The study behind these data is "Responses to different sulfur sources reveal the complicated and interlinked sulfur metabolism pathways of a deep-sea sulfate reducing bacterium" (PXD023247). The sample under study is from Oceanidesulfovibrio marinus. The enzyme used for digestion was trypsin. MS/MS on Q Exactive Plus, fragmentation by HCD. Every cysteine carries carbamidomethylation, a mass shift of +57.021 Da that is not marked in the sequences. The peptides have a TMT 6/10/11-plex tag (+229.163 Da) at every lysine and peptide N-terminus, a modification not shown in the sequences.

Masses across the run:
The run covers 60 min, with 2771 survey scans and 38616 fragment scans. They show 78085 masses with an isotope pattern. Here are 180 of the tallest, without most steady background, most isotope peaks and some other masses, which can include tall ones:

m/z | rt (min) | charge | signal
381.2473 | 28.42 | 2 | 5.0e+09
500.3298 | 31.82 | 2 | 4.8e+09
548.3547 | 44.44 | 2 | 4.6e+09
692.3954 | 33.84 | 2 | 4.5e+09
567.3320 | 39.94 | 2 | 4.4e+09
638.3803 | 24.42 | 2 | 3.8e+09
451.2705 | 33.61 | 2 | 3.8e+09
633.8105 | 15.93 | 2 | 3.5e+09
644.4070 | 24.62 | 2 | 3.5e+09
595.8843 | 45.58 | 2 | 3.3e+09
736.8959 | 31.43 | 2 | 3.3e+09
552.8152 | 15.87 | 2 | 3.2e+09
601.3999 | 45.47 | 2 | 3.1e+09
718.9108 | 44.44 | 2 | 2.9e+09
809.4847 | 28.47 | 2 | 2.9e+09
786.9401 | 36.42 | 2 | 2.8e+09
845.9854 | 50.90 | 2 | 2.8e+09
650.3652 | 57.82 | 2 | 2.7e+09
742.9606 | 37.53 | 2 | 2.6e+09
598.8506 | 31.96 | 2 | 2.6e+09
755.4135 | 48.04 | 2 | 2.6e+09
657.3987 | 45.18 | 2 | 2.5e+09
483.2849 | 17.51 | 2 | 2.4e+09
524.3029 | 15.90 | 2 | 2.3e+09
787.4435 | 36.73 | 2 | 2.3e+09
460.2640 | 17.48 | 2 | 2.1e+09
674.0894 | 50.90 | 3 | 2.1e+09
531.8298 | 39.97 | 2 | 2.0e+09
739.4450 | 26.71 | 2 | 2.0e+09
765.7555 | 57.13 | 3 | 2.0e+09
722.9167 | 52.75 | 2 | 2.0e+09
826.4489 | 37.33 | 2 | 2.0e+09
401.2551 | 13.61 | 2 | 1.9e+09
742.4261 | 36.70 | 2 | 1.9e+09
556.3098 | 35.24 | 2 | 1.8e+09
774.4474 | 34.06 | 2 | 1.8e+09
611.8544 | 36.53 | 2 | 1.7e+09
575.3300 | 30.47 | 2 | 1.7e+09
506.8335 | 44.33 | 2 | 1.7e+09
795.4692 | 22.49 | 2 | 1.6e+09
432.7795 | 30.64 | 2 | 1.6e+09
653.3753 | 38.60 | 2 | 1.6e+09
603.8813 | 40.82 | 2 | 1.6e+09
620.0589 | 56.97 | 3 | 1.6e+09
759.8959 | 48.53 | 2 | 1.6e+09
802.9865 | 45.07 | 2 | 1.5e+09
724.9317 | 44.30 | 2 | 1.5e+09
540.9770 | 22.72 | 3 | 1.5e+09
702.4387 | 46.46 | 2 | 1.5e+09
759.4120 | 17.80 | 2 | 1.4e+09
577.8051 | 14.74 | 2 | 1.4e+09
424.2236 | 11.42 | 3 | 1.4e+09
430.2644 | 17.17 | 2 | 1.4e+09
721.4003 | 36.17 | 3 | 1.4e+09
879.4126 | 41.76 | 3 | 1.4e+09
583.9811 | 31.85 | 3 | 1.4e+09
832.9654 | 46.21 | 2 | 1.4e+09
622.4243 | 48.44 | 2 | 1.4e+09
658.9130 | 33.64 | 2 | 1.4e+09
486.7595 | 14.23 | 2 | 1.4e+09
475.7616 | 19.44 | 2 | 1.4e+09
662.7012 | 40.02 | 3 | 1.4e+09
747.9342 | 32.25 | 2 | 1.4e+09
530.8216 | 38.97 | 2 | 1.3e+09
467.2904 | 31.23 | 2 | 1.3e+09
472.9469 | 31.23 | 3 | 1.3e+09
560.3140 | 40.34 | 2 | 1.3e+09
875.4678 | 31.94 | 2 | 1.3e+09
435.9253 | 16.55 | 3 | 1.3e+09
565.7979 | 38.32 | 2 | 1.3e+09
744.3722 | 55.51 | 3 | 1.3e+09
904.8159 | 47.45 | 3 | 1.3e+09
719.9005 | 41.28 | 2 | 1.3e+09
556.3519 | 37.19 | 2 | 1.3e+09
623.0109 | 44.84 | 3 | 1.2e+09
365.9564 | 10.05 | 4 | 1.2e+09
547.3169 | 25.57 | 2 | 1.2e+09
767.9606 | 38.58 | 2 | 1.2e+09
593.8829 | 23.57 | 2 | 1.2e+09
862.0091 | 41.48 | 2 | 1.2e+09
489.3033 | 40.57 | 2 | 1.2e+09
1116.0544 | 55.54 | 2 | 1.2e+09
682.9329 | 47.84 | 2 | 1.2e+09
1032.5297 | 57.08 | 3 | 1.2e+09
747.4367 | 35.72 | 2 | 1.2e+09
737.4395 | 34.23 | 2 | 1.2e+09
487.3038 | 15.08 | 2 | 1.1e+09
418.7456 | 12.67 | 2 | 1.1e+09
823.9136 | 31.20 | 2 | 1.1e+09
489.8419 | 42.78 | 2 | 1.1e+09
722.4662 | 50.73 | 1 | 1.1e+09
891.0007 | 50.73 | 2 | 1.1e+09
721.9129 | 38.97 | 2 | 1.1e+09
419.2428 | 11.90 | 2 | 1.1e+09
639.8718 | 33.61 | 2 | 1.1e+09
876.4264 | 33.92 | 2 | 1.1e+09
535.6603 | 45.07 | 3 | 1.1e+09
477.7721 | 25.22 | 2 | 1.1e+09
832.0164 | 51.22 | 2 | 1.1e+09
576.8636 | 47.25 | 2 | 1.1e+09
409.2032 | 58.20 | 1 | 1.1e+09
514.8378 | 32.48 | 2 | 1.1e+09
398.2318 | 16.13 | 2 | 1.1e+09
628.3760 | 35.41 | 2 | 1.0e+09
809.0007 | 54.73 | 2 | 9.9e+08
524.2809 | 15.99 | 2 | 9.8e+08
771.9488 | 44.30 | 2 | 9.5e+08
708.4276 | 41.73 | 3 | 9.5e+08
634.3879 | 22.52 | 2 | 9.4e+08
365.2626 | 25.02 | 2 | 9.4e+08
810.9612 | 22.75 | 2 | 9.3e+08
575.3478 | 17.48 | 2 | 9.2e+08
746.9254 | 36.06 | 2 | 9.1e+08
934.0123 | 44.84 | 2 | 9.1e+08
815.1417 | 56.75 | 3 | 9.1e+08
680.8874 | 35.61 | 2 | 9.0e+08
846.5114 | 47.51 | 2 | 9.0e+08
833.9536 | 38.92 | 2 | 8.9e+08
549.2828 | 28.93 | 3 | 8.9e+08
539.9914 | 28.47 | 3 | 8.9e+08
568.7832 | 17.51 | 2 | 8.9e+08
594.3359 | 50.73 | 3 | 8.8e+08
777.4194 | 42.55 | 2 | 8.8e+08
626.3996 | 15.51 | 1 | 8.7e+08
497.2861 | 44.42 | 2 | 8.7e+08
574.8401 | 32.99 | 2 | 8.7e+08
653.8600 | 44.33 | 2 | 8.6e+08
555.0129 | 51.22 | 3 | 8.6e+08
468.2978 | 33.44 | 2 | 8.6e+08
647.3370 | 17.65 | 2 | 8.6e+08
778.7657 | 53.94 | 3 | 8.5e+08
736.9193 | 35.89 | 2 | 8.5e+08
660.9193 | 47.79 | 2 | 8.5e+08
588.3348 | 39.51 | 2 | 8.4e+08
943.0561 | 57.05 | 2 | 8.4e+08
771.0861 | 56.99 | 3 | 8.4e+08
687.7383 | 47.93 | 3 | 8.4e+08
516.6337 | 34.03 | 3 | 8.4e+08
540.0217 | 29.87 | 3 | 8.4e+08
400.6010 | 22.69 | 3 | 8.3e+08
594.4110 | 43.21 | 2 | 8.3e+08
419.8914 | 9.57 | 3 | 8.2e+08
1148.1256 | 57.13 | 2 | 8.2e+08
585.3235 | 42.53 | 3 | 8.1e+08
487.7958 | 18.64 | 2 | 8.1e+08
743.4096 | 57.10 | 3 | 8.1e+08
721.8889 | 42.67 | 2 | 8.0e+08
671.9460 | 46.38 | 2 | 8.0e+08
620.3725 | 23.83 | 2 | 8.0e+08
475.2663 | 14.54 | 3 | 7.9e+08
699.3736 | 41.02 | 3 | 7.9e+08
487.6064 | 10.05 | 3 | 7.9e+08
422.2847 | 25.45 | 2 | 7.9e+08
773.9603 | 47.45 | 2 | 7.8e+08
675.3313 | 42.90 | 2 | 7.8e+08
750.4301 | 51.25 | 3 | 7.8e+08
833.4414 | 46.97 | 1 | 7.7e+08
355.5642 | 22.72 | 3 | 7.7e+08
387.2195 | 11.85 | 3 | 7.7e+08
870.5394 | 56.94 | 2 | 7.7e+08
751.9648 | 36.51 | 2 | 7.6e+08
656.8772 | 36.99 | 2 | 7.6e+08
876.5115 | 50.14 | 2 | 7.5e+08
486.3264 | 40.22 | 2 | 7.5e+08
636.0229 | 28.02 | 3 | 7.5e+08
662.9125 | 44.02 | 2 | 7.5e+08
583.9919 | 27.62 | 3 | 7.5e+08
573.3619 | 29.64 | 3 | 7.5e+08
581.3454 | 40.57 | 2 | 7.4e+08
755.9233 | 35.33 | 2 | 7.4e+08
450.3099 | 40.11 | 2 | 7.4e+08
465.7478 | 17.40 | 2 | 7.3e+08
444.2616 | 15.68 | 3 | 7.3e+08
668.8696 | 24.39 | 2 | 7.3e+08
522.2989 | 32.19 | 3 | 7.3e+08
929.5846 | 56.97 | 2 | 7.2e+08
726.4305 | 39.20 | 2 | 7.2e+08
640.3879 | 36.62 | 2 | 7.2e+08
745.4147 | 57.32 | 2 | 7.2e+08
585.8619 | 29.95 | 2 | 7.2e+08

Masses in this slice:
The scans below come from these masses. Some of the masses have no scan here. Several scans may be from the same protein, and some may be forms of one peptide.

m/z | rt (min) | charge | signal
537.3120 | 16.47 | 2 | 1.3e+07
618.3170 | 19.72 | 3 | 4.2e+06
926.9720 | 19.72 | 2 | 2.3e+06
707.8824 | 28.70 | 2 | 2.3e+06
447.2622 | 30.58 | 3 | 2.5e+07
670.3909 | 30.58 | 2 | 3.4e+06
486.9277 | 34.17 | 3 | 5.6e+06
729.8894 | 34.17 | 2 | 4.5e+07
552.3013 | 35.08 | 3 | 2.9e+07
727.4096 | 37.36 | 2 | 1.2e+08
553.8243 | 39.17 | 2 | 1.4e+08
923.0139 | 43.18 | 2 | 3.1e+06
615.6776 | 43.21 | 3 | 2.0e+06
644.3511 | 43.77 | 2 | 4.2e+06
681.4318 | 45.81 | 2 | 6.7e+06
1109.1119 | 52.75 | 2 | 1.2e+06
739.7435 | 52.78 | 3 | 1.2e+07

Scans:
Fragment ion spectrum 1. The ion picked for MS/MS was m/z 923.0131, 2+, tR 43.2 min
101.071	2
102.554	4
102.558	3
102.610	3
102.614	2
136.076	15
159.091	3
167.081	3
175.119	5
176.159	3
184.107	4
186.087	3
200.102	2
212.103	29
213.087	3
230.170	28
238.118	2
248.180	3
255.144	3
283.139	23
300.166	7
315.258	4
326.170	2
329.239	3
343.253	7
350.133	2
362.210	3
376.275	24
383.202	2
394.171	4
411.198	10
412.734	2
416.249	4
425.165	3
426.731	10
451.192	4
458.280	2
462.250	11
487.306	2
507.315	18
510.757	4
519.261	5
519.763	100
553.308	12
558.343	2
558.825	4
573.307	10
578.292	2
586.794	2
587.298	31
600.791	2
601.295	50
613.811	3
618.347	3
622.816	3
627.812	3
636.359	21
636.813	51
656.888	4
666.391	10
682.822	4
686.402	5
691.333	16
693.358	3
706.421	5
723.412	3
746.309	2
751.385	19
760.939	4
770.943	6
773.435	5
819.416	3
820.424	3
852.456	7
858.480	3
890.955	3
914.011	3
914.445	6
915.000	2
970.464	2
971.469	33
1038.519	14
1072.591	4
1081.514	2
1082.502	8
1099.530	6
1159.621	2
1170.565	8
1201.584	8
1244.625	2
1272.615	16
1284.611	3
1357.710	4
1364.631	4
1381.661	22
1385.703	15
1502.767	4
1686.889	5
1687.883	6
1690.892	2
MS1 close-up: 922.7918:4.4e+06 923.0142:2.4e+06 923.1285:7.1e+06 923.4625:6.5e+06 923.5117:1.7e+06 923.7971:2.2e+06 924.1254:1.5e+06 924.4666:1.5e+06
Peaks accounted for: y1 175.119, y9 1072.591, y10 1159.621, y14 1502.767, b1 343.253, b3 487.306, b4 558.343, b5 686.402, b6 773.435, a1 315.258, precursor-H2O^2 914.011, immonium Q 101.071, intact tag 230.170
Peptide candidates:
* IGSAQSPFGQLQNLR [probable]
Likely co-fragmented peptide: WHLGEADYALPNAQGYDEMK [z=3] - y1 376.275, y2 507.315, b2 553.308, y3 636.359, b3 666.391, b4 723.412, y4 751.385, b5 852.456, y5 914.445, y6 971.469, b7 1038.519, y7 1099.530, y8 1170.565, b8 1201.584, b9 1272.615, y9 1284.611, y10 1381.661, b10 1385.703

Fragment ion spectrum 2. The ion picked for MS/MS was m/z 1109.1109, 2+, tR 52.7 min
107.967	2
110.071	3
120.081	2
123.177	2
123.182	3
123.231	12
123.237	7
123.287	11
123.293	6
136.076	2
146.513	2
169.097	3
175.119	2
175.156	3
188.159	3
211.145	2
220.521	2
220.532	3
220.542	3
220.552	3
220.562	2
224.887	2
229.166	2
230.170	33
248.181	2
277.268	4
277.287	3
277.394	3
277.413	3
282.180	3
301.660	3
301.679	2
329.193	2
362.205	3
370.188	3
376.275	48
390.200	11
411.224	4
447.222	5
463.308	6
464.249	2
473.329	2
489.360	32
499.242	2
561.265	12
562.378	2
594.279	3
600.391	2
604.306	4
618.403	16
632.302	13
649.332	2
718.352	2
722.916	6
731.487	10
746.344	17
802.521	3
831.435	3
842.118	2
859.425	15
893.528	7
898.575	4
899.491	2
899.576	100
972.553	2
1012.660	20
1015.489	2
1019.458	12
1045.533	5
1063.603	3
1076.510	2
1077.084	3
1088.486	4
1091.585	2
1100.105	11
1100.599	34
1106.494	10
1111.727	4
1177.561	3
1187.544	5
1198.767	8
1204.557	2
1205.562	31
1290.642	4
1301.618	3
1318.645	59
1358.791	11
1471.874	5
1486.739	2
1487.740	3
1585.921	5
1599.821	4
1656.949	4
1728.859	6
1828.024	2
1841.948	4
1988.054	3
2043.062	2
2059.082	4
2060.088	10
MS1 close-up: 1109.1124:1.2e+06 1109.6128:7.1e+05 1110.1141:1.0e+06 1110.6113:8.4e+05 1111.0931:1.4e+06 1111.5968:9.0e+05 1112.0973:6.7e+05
Peaks accounted for: y1 376.275, y2 489.360, y3 618.403, y4 731.487, y5 802.521, y6 899.576, y7 1012.660, y8 1111.727, y9 1198.767, y10 1358.791, y11 1471.874, y12 1585.921, y13 1656.949, y15 1828.024, b1 390.200, b2 447.222, b3 561.265, b4 632.302, b5 746.344, b6 859.425, b7 1019.458, b8 1106.494, b9 1205.562, b10 1318.645, b12 1486.739, b13 1599.821, b14 1728.859, b15 1841.948, y3-H2O 600.391, b8-H2O 1088.486, b9-H2O 1187.544, b10-NH3 1301.618, a1 362.205, a4 604.306, a5 718.352, a6 831.435, a9 1177.561, a10 1290.642, precursor-H2O^2 1100.105, precursor-NH3^2 1100.599, int PA 169.097, int IP 211.145, int IPA 282.180, int PALE 411.224, intact tag 230.170, b12 13C 1487.740
Peptide candidates:
* CGNANLCSVIPALELK [confident]

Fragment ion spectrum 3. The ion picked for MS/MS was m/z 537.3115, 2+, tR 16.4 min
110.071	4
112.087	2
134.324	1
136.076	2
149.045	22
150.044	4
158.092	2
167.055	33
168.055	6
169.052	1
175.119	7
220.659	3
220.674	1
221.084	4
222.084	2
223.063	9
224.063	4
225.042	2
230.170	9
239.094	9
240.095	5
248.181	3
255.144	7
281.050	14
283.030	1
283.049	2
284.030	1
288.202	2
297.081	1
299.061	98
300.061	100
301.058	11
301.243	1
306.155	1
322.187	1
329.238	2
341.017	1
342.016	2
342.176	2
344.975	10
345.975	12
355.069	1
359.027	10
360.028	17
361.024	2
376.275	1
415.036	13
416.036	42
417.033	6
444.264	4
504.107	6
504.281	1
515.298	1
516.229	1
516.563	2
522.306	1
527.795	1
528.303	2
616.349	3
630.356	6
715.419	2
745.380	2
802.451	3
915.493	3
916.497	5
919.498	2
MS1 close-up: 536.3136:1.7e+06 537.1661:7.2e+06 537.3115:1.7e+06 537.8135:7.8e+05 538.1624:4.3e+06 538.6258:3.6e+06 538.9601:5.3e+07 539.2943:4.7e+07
Peaks accounted for: y1 175.119, y6 630.356, y7 745.380, b1 329.238, b2 444.264, b3 515.298, b4 616.349, b5 715.419, b6 802.451, y1-NH3 158.092, y2-NH3 255.144, y3-NH3 342.176, a1 301.243, precursor-H2O^2 528.303, immonium R-NH3 112.087, intact tag 230.170
Peptide candidates:
* VDATVSPR [probable]

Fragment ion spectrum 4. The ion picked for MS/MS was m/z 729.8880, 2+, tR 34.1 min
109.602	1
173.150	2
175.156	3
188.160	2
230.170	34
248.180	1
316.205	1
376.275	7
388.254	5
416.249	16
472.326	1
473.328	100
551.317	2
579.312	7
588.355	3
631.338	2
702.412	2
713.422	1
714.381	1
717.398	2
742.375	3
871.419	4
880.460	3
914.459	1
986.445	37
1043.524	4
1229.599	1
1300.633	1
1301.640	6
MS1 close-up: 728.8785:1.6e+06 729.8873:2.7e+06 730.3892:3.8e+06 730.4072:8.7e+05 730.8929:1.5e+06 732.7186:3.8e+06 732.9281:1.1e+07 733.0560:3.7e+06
Peaks accounted for: y1 376.275, y2 473.328, y3 588.355, y4 717.398, y5 880.460, y6 1043.524, b1 416.249, b2 579.312, b3 742.375, b4 871.419, b5 986.445, a1 388.254, a2 551.317, a3 714.381, intact tag 230.170
Peptide candidates:
* WYYEDPK [confident]

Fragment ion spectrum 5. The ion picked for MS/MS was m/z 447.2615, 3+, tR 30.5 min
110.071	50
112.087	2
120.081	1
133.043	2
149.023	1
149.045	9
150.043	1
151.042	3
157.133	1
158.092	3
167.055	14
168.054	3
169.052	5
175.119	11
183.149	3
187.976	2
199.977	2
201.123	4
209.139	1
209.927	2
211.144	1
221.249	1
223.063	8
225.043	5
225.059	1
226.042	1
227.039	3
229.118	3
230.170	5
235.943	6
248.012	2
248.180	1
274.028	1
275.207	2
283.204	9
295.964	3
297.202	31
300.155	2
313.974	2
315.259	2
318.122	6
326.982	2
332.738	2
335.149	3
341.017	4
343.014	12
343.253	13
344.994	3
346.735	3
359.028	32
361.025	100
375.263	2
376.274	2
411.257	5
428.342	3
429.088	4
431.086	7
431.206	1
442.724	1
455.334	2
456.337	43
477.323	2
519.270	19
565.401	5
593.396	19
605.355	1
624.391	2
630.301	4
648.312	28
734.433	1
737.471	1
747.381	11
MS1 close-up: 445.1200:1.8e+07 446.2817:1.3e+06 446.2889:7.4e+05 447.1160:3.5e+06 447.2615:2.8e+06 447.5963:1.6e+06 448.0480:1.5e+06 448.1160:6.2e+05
Peaks accounted for: y1 175.119, y2 335.149, y4 519.270, y5 648.312, y6 747.381, y7^2 442.724, b1 343.253, b2 456.337, b3 593.396, b3^2 297.202, b4^2 346.735, b5^2 411.257, y1-NH3 158.092, y2-NH3 318.122, y3-NH3 431.206, y5-H2O 630.301, a1 315.259, a2 428.342, a3 565.401, int VE-CO 201.123, int VE 229.118, int VEA 300.155, immonium H 110.071, immonium R-NH3 112.087, immonium C(cam) 133.043, intact tag 230.170
Peptide candidates:
* LLHVEAICR [confident]

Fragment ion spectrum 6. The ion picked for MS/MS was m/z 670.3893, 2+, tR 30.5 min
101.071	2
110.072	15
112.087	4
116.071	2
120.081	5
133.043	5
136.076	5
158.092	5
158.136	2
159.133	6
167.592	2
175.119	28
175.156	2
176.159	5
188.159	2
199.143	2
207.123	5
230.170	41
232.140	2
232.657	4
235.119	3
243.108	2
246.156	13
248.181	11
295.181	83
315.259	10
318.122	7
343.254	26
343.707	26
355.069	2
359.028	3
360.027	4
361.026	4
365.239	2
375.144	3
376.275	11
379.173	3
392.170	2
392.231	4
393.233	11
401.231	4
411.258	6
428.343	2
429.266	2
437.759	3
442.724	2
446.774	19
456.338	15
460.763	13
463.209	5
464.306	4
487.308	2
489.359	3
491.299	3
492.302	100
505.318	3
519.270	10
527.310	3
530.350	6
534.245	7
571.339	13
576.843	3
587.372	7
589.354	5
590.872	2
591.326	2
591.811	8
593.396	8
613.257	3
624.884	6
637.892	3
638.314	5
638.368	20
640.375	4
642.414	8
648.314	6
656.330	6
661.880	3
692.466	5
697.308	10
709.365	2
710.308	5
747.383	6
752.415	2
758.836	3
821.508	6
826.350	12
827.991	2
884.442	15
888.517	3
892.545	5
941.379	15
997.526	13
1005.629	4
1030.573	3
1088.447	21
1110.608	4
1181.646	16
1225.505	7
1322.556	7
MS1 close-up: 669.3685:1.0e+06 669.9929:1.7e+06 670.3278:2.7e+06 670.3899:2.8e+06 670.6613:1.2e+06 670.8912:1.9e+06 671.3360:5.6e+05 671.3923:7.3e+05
Same neutral mass as scan 5, in a different charge state and at about the same time. Shared peaks include scan 5's b2, b3, b5^2, y1, y4, y5, y6 and y7^2.
Peaks accounted for: y1 175.119, y4 519.270, y5 648.314, y6 747.383, y7 884.442, y7^2 442.724, y8 997.526, b1 343.254, b2 456.338, b3 593.396, b4 692.466, b5 821.508, b5^2 411.258, b6 892.545, b6^2 446.774, b7 1005.629, y1-NH3 158.092, y2-NH3 318.122, a1 315.259, a2 428.343, precursor-NH3^2 661.880, immonium H 110.072, immonium R-NH3 112.087, immonium C(cam) 133.043, intact tag 230.170
Peptide candidates:
* LLHVEAICR [confident]
Likely co-fragmented peptide: YVPPPHFDEYAACGR [z=3] - y2 232.140, y3 392.170, y4 463.209, b2 492.302, y5 534.245, b3 589.354, y6 697.308, y7 826.350, y8 941.379, y9 1088.447, y10 1225.505, y11 1322.556

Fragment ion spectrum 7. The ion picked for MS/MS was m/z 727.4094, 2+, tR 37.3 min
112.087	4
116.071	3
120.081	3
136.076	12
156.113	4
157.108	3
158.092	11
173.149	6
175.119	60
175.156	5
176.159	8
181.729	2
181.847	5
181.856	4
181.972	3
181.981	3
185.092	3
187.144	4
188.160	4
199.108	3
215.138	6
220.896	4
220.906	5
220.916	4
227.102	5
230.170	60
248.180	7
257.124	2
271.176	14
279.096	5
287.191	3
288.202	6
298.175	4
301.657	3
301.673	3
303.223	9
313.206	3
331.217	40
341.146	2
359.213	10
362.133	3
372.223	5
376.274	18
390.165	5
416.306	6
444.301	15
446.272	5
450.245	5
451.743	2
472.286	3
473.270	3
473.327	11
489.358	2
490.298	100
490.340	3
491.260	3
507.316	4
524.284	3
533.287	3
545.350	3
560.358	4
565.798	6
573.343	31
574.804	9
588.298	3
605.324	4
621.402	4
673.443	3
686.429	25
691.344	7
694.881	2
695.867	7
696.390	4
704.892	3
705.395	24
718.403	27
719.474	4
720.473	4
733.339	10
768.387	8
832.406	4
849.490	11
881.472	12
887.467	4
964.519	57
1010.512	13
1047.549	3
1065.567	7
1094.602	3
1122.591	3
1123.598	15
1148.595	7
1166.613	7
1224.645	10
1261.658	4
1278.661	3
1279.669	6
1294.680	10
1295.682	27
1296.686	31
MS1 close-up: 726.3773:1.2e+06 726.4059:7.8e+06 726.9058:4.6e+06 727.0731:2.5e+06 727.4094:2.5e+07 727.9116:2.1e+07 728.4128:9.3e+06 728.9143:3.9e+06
Peaks accounted for: y1 175.119, y2 288.202, y4 490.298, y5 605.324, y6 768.387, y7 881.472, y8 1010.512, y9 1123.598, b1 331.217, b2 444.301, b3 573.343, b4 686.429, b5 849.490, b6 964.519, b7 1065.567, b8 1166.613, y1-H2O 157.108, y1-NH3 158.092, y2-NH3 271.176, y3-NH3 372.223, y4-H2O 472.286, y4-NH3 473.270, y5-NH3 588.298, b7-H2O 1047.549, b8-H2O 1148.595, a1 303.223, a2 416.306, a3 545.350, precursor-H2O^2 718.403, int TL-CO 187.144, int TL 215.138, int YD 279.096, immonium R-NH3 112.087, immonium Y 136.076, intact tag 230.170
Peptide candidates:
* TIEIYDTTLR [confident]

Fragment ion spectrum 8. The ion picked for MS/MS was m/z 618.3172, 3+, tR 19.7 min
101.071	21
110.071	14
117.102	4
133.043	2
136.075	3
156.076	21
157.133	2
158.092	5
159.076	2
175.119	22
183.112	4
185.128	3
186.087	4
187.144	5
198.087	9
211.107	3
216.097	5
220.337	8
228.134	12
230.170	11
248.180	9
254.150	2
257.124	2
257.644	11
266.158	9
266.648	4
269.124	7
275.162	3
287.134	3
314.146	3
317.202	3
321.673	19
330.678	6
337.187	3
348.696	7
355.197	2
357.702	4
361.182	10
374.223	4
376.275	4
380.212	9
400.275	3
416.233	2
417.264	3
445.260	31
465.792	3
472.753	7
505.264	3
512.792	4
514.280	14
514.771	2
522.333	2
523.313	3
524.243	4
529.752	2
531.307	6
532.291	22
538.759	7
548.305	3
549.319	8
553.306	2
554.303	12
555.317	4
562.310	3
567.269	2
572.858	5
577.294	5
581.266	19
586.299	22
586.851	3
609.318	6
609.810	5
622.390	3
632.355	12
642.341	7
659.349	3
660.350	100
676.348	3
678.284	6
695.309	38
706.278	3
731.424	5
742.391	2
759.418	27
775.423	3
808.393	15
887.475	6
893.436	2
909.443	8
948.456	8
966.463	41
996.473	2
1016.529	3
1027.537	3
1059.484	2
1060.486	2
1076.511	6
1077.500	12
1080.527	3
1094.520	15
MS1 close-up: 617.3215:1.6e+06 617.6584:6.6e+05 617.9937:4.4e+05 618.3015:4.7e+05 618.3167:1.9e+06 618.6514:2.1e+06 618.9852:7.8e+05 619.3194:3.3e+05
Peaks accounted for: y1 175.119, y3 361.182, y4 524.243, y5 581.266, y6 695.309, y7 808.393, y8 909.443, y9 966.463, y10 1094.520, b1 317.202, b2 374.223, b3 445.260, b4 532.291, b5 660.350, b6 759.418, b7 887.475, y1-NH3 158.092, y2-NH3 287.134, y6-NH3 678.284, y9-H2O 948.456, y10-H2O 1076.511, y10-NH3 1077.500, y10-H2O^2 538.759, b4-H2O 514.280, b5-H2O 642.341, b6-NH3 742.391, b9-H2O 1027.537, a3 417.264, a5 632.355, a6 731.424, int AS 159.076, int QG 186.087, int SQ-H2O 198.087, int SQ 216.097, int QV 228.134, immonium Q 101.071, immonium Y 136.075, intact tag 230.170
Peptide candidates:
* SGASQVQGTINGYGER [confident]

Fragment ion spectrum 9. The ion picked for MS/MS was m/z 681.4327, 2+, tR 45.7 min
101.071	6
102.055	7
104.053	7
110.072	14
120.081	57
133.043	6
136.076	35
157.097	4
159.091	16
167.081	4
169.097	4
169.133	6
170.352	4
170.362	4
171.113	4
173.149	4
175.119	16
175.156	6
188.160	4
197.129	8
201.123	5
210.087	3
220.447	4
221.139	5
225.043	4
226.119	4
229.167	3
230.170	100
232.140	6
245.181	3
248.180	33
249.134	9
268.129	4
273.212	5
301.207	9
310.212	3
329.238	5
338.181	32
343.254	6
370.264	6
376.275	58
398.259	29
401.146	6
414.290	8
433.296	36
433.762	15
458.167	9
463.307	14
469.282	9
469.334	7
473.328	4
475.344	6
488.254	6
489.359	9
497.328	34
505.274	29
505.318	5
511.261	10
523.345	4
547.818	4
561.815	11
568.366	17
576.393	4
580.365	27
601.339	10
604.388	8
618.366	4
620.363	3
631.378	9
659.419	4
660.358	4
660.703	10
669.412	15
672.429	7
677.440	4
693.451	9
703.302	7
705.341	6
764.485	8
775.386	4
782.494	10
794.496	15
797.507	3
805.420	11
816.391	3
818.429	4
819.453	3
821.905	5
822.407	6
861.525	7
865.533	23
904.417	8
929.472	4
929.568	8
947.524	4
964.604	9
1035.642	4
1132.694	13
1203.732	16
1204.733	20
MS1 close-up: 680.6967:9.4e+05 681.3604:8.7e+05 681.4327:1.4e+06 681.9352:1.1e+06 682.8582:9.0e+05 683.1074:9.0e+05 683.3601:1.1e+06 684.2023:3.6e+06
Peaks accounted for: y1 376.275, y2 433.296, y3 580.365, y4 693.451, y5 794.496, y6 865.533, y7 964.604, y8 1035.642, b2 398.259, b3 497.328, b4 568.366, b5 669.412, b6 782.494, b7 929.568, b6-H2O 764.485, a2 370.264, a3 469.334, precursor-H2O^2 672.429, immonium F 120.081, intact tag 230.170
Peptide candidates:
* PAVATIFGK [confident]

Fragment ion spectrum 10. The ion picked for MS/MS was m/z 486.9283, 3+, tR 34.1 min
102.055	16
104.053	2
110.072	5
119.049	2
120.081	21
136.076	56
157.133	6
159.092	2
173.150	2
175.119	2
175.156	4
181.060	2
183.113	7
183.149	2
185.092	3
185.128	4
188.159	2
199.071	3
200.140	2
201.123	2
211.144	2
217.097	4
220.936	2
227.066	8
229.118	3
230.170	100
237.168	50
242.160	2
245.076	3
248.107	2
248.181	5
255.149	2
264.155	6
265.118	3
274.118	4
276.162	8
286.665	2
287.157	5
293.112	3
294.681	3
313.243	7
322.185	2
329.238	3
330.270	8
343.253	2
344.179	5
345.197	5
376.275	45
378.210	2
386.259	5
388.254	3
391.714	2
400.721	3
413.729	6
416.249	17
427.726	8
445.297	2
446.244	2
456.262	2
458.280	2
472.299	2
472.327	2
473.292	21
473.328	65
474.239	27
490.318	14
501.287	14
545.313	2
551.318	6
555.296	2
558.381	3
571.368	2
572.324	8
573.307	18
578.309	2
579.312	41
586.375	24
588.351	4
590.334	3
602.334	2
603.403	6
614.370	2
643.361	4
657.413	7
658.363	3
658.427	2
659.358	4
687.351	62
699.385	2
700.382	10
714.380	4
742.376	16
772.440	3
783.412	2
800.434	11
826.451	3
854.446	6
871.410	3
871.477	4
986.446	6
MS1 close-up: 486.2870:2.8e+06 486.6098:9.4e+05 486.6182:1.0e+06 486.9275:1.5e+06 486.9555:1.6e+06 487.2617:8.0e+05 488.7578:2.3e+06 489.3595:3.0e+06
Same neutral mass as scan 4, in a different charge state and at about the same time. Recurring here: scan 4's b1, b2, b3, b4, b5, y1, y2 and y3.
Peaks accounted for: y1 376.275, y2 473.328, y2^2 237.168, y3 588.351, y3^2 294.681, b1 416.249, b2 579.312, b3 742.376, b4 871.410, b5 986.446, y4-H2O 699.385, a1 388.254, a2 551.318, a3 714.380, immonium E 102.055, immonium Y 136.076, immonium W 159.092, intact tag 230.170
Peptide candidates:
* WYYEDPK [confident]

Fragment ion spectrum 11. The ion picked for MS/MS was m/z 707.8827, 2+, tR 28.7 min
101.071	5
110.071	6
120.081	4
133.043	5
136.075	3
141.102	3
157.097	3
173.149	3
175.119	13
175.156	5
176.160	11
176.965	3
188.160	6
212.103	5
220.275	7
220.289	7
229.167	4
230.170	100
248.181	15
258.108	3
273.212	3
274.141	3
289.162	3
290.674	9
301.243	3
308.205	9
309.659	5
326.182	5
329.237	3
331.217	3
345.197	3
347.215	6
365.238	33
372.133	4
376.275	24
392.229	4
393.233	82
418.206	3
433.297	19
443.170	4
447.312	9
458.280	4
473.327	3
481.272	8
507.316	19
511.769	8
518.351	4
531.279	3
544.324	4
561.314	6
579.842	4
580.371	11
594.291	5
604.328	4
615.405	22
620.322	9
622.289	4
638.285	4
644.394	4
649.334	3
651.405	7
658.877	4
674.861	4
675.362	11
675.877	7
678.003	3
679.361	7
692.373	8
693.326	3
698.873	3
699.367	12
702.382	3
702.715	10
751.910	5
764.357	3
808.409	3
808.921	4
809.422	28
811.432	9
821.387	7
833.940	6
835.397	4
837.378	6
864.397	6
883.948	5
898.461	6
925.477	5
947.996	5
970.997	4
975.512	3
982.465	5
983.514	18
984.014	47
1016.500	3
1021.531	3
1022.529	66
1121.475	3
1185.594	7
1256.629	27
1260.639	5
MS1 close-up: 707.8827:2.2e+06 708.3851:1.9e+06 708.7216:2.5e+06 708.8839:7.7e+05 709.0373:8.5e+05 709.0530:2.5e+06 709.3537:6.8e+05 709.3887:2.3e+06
Peaks accounted for: y1 376.275, y2 433.297, y3 580.371, y4 651.405, y5 811.432, y6 925.477, y7 1022.529, y7^2 511.769, b1 393.233, b3 604.328, b4 764.357, b5 835.397, b6 982.465, a1 365.238, precursor-H2O^2 698.873, precursor-NH3^2 699.367, int PNC 372.133, int PNCA 443.170, immonium F 120.081, immonium C(cam) 133.043, immonium Y 136.075, intact tag 230.170
Peptide candidates:
* YPNCAFGK [confident]

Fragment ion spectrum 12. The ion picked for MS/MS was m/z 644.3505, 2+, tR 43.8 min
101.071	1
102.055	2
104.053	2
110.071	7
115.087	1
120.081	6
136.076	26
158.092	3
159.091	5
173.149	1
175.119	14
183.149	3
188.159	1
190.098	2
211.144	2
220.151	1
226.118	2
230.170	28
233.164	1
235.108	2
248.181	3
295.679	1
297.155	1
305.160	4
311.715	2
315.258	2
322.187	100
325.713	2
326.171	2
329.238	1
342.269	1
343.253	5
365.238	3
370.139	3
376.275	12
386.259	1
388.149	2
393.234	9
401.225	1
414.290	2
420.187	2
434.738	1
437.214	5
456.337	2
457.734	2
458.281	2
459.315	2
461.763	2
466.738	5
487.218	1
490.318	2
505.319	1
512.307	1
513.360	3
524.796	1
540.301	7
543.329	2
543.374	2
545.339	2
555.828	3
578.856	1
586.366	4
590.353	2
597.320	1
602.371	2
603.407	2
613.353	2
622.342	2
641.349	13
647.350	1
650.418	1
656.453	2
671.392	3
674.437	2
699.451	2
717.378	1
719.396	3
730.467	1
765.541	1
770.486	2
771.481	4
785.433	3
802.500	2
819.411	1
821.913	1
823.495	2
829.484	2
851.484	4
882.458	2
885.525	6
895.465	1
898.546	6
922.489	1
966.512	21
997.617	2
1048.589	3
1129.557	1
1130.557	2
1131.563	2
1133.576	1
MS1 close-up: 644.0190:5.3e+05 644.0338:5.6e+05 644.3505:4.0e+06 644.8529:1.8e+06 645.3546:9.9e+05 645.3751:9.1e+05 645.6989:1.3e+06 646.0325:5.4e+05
Peaks accounted for: y1 175.119, y2 322.187, y3 437.214, y5 647.350, y7 895.465, b1 393.234, b2 540.301, b3 641.349, b5 851.484, b6 966.512, y1-NH3 158.092, y2-NH3 305.160, y3-NH3 420.187, a1 365.238, a2 512.307, a3 613.353, a5 823.495, int PI-CO 183.149, int PI 211.144, int PIN(+0.98) 326.171, immonium F 120.081, immonium Y 136.076, intact tag 230.170
Peptide candidates:
* YFTPIN(+0.98)FR [confident]

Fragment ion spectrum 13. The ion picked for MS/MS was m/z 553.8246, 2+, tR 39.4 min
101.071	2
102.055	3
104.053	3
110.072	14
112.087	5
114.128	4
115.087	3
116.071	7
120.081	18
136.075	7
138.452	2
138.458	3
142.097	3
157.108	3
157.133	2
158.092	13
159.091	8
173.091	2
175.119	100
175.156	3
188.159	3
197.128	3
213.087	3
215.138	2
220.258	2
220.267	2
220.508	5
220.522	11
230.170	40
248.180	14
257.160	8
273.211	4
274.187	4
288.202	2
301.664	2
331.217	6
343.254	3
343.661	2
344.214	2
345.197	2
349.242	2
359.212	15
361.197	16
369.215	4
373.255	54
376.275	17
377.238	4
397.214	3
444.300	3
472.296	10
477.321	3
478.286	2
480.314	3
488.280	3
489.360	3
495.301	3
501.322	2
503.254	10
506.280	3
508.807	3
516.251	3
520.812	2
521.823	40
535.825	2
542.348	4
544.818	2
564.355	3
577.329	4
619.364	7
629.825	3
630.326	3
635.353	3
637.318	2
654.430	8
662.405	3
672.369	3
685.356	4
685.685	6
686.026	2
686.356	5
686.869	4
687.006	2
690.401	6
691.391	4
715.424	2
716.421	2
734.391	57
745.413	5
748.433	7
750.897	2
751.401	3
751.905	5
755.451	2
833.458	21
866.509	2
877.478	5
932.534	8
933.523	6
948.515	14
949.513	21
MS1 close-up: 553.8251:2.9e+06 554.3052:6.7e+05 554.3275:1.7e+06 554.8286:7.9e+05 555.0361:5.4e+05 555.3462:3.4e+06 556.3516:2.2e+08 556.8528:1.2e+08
Peaks accounted for: y1 175.119, y2 274.187, y3 373.255, y4 488.280, y5 635.353, y6 748.433, b1 359.212, b2 472.296, b3 619.364, b4 734.391, b5 833.458, b6 932.534, y1-H2O 157.108, y1-NH3 158.092, y2-NH3 257.160, a1 331.217, a2 444.300, precursor-H2O^2 544.818, immonium E 102.055, immonium R-NH3 112.087, immonium F 120.081, intact tag 230.170
Peptide candidates:
* EIFDVVR [confident]

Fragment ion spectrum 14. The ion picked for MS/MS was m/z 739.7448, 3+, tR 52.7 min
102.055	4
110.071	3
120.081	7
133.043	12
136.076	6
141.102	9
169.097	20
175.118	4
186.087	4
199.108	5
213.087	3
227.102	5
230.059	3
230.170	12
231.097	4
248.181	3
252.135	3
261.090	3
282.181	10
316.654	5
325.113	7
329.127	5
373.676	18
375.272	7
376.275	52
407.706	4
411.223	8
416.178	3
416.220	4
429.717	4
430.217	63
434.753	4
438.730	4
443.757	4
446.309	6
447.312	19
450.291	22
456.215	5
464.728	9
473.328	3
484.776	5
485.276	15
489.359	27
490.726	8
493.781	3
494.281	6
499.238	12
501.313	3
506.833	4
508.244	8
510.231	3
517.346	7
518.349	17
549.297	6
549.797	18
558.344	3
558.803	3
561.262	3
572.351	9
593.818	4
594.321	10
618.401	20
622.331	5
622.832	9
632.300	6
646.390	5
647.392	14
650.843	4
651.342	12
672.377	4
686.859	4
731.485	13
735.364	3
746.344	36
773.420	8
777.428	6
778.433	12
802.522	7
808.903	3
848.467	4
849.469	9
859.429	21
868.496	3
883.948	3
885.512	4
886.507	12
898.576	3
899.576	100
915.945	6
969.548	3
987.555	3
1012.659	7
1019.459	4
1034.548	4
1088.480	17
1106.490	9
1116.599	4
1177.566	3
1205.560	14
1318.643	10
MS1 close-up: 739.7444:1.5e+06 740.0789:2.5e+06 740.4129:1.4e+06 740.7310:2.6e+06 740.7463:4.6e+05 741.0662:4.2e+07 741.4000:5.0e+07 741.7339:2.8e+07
Same neutral mass as scan 2, in a different charge state and at about the same time. The peaks in common include that scan's b10, y1, y2, y3, y4, y5, y6 and y7.
Peaks accounted for: y1 376.275, y2 489.359, y3 618.401, y4 731.485, y5 802.522, y6 899.576, y6^2 450.291, y7 1012.659, y7^2 506.833, b3 561.262, b4 632.300, b5 746.344, b6 859.429, b7 1019.459, b8 1106.490, b9 1205.560, b10 1318.643, b8-H2O 1088.480, a9 1177.566, int IPA 282.181, int PALE 411.223, immonium E 102.055, immonium C(cam) 133.043, intact tag 230.170
Peptide candidates:
* CGNANLCSVIPALELK [confident]

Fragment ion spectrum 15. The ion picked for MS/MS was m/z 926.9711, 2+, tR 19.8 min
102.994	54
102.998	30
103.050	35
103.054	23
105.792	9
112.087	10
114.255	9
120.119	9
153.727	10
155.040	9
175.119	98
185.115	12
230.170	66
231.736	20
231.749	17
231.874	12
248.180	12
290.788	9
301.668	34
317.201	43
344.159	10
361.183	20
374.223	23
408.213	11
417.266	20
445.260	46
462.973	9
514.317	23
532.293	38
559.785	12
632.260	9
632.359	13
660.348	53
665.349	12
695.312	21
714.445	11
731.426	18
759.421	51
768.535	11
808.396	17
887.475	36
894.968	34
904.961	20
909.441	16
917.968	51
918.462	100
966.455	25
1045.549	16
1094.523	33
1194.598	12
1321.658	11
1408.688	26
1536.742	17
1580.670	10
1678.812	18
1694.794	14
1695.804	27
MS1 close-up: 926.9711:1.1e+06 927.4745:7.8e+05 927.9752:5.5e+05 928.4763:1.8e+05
The same neutral mass as scan 8, in a different charge state and at about the same time. The peaks in common include that scan's b7, y1, y3, y6, y7, y8, y9 and y10.
Peaks accounted for: y1 175.119, y3 361.183, y6 695.312, y7 808.396, y8 909.441, y9 966.455, y10 1094.523, y12 1321.658, y13 1408.688, y15 1536.742, b1 317.201, b2 374.223, b3 445.260, b4 532.293, b5 660.348, b6 759.421, b7 887.475, b9 1045.549, b15 1678.812, y3-NH3 344.159, a3 417.266, a5 632.359, a6 731.426, precursor-H2O^2 917.968, precursor-NH3^2 918.462, immonium R-NH3 112.087, intact tag 230.170
Peptide candidates:
* SGASQVQGTINGYGER [confident]

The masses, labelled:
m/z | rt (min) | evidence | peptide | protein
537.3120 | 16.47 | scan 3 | VDATVSPR | AsmA-like C-terminal domain-containing protein (A0ABX6NLC6)
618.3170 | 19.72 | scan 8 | SGASQVQGTINGYGER | Citramalate synthase (A0ABX6NJC9)
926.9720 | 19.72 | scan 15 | SGASQVQGTINGYGER | Citramalate synthase (A0ABX6NJC9)
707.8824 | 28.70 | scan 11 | YPNCAFGK | Molybdopterin molybdenumtransferase (A0ABX6NIR8)
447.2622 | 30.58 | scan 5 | LLHVEAICR | Molybdopterin molybdenumtransferase (A0ABX6NIR8)
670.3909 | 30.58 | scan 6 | LLHVEAICR | Molybdopterin molybdenumtransferase (A0ABX6NIR8)
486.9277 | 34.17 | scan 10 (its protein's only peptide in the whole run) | WYYEDPK | Rubrerythrin (A0A6P1ZEA9) (rests on one peptide)
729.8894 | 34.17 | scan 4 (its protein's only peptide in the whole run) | WYYEDPK | Rubrerythrin (A0A6P1ZEA9) (rests on one peptide)
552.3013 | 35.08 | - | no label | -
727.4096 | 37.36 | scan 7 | TIEIYDTTLR | Citramalate synthase (A0ABX6NJC9)
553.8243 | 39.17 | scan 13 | EIFDVVR | Citramalate synthase (A0ABX6NJC9)
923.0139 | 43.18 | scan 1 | IGSAQSPFGQLQNLR | AsmA-like C-terminal domain-containing protein (A0ABX6NLC6)
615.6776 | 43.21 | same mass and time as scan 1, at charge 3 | IGSAQSPFGQLQNLR | AsmA-like C-terminal domain-containing protein (A0ABX6NLC6)
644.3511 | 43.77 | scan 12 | YFTPIN(+0.98)FR | Citramalate synthase (A0ABX6NJC9)
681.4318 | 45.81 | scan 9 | PAVATIFGK | Citramalate synthase (A0ABX6NJC9)
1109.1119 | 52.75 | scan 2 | CGNANLCSVIPALELK | Citramalate synthase (A0ABX6NJC9)
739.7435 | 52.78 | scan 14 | CGNANLCSVIPALELK | Citramalate synthase (A0ABX6NJC9)

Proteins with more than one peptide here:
- Scans 1 and 3: 2 peptides of AsmA-like C-terminal domain-containing protein (E8L03_19735, A0ABX6NLC6). These scans cover residues 405-412 and 789-803 of its 1093 residues.
- Scans 2, 7, 8, 9, 12, 13, 14 and 15: 6 peptides of Citramalate synthase (E8L03_14865, A0ABX6NJC9). These scans cover residues 3-12, 97-105, 189-195, 224-255 and 397-404 of its 536 residues.
- Scans 5, 6 and 11: 2 peptides of Molybdopterin molybdenumtransferase (E8L03_11875, A0ABX6NIR8). These scans cover residues 149-157 and 332-339 of its 341 residues.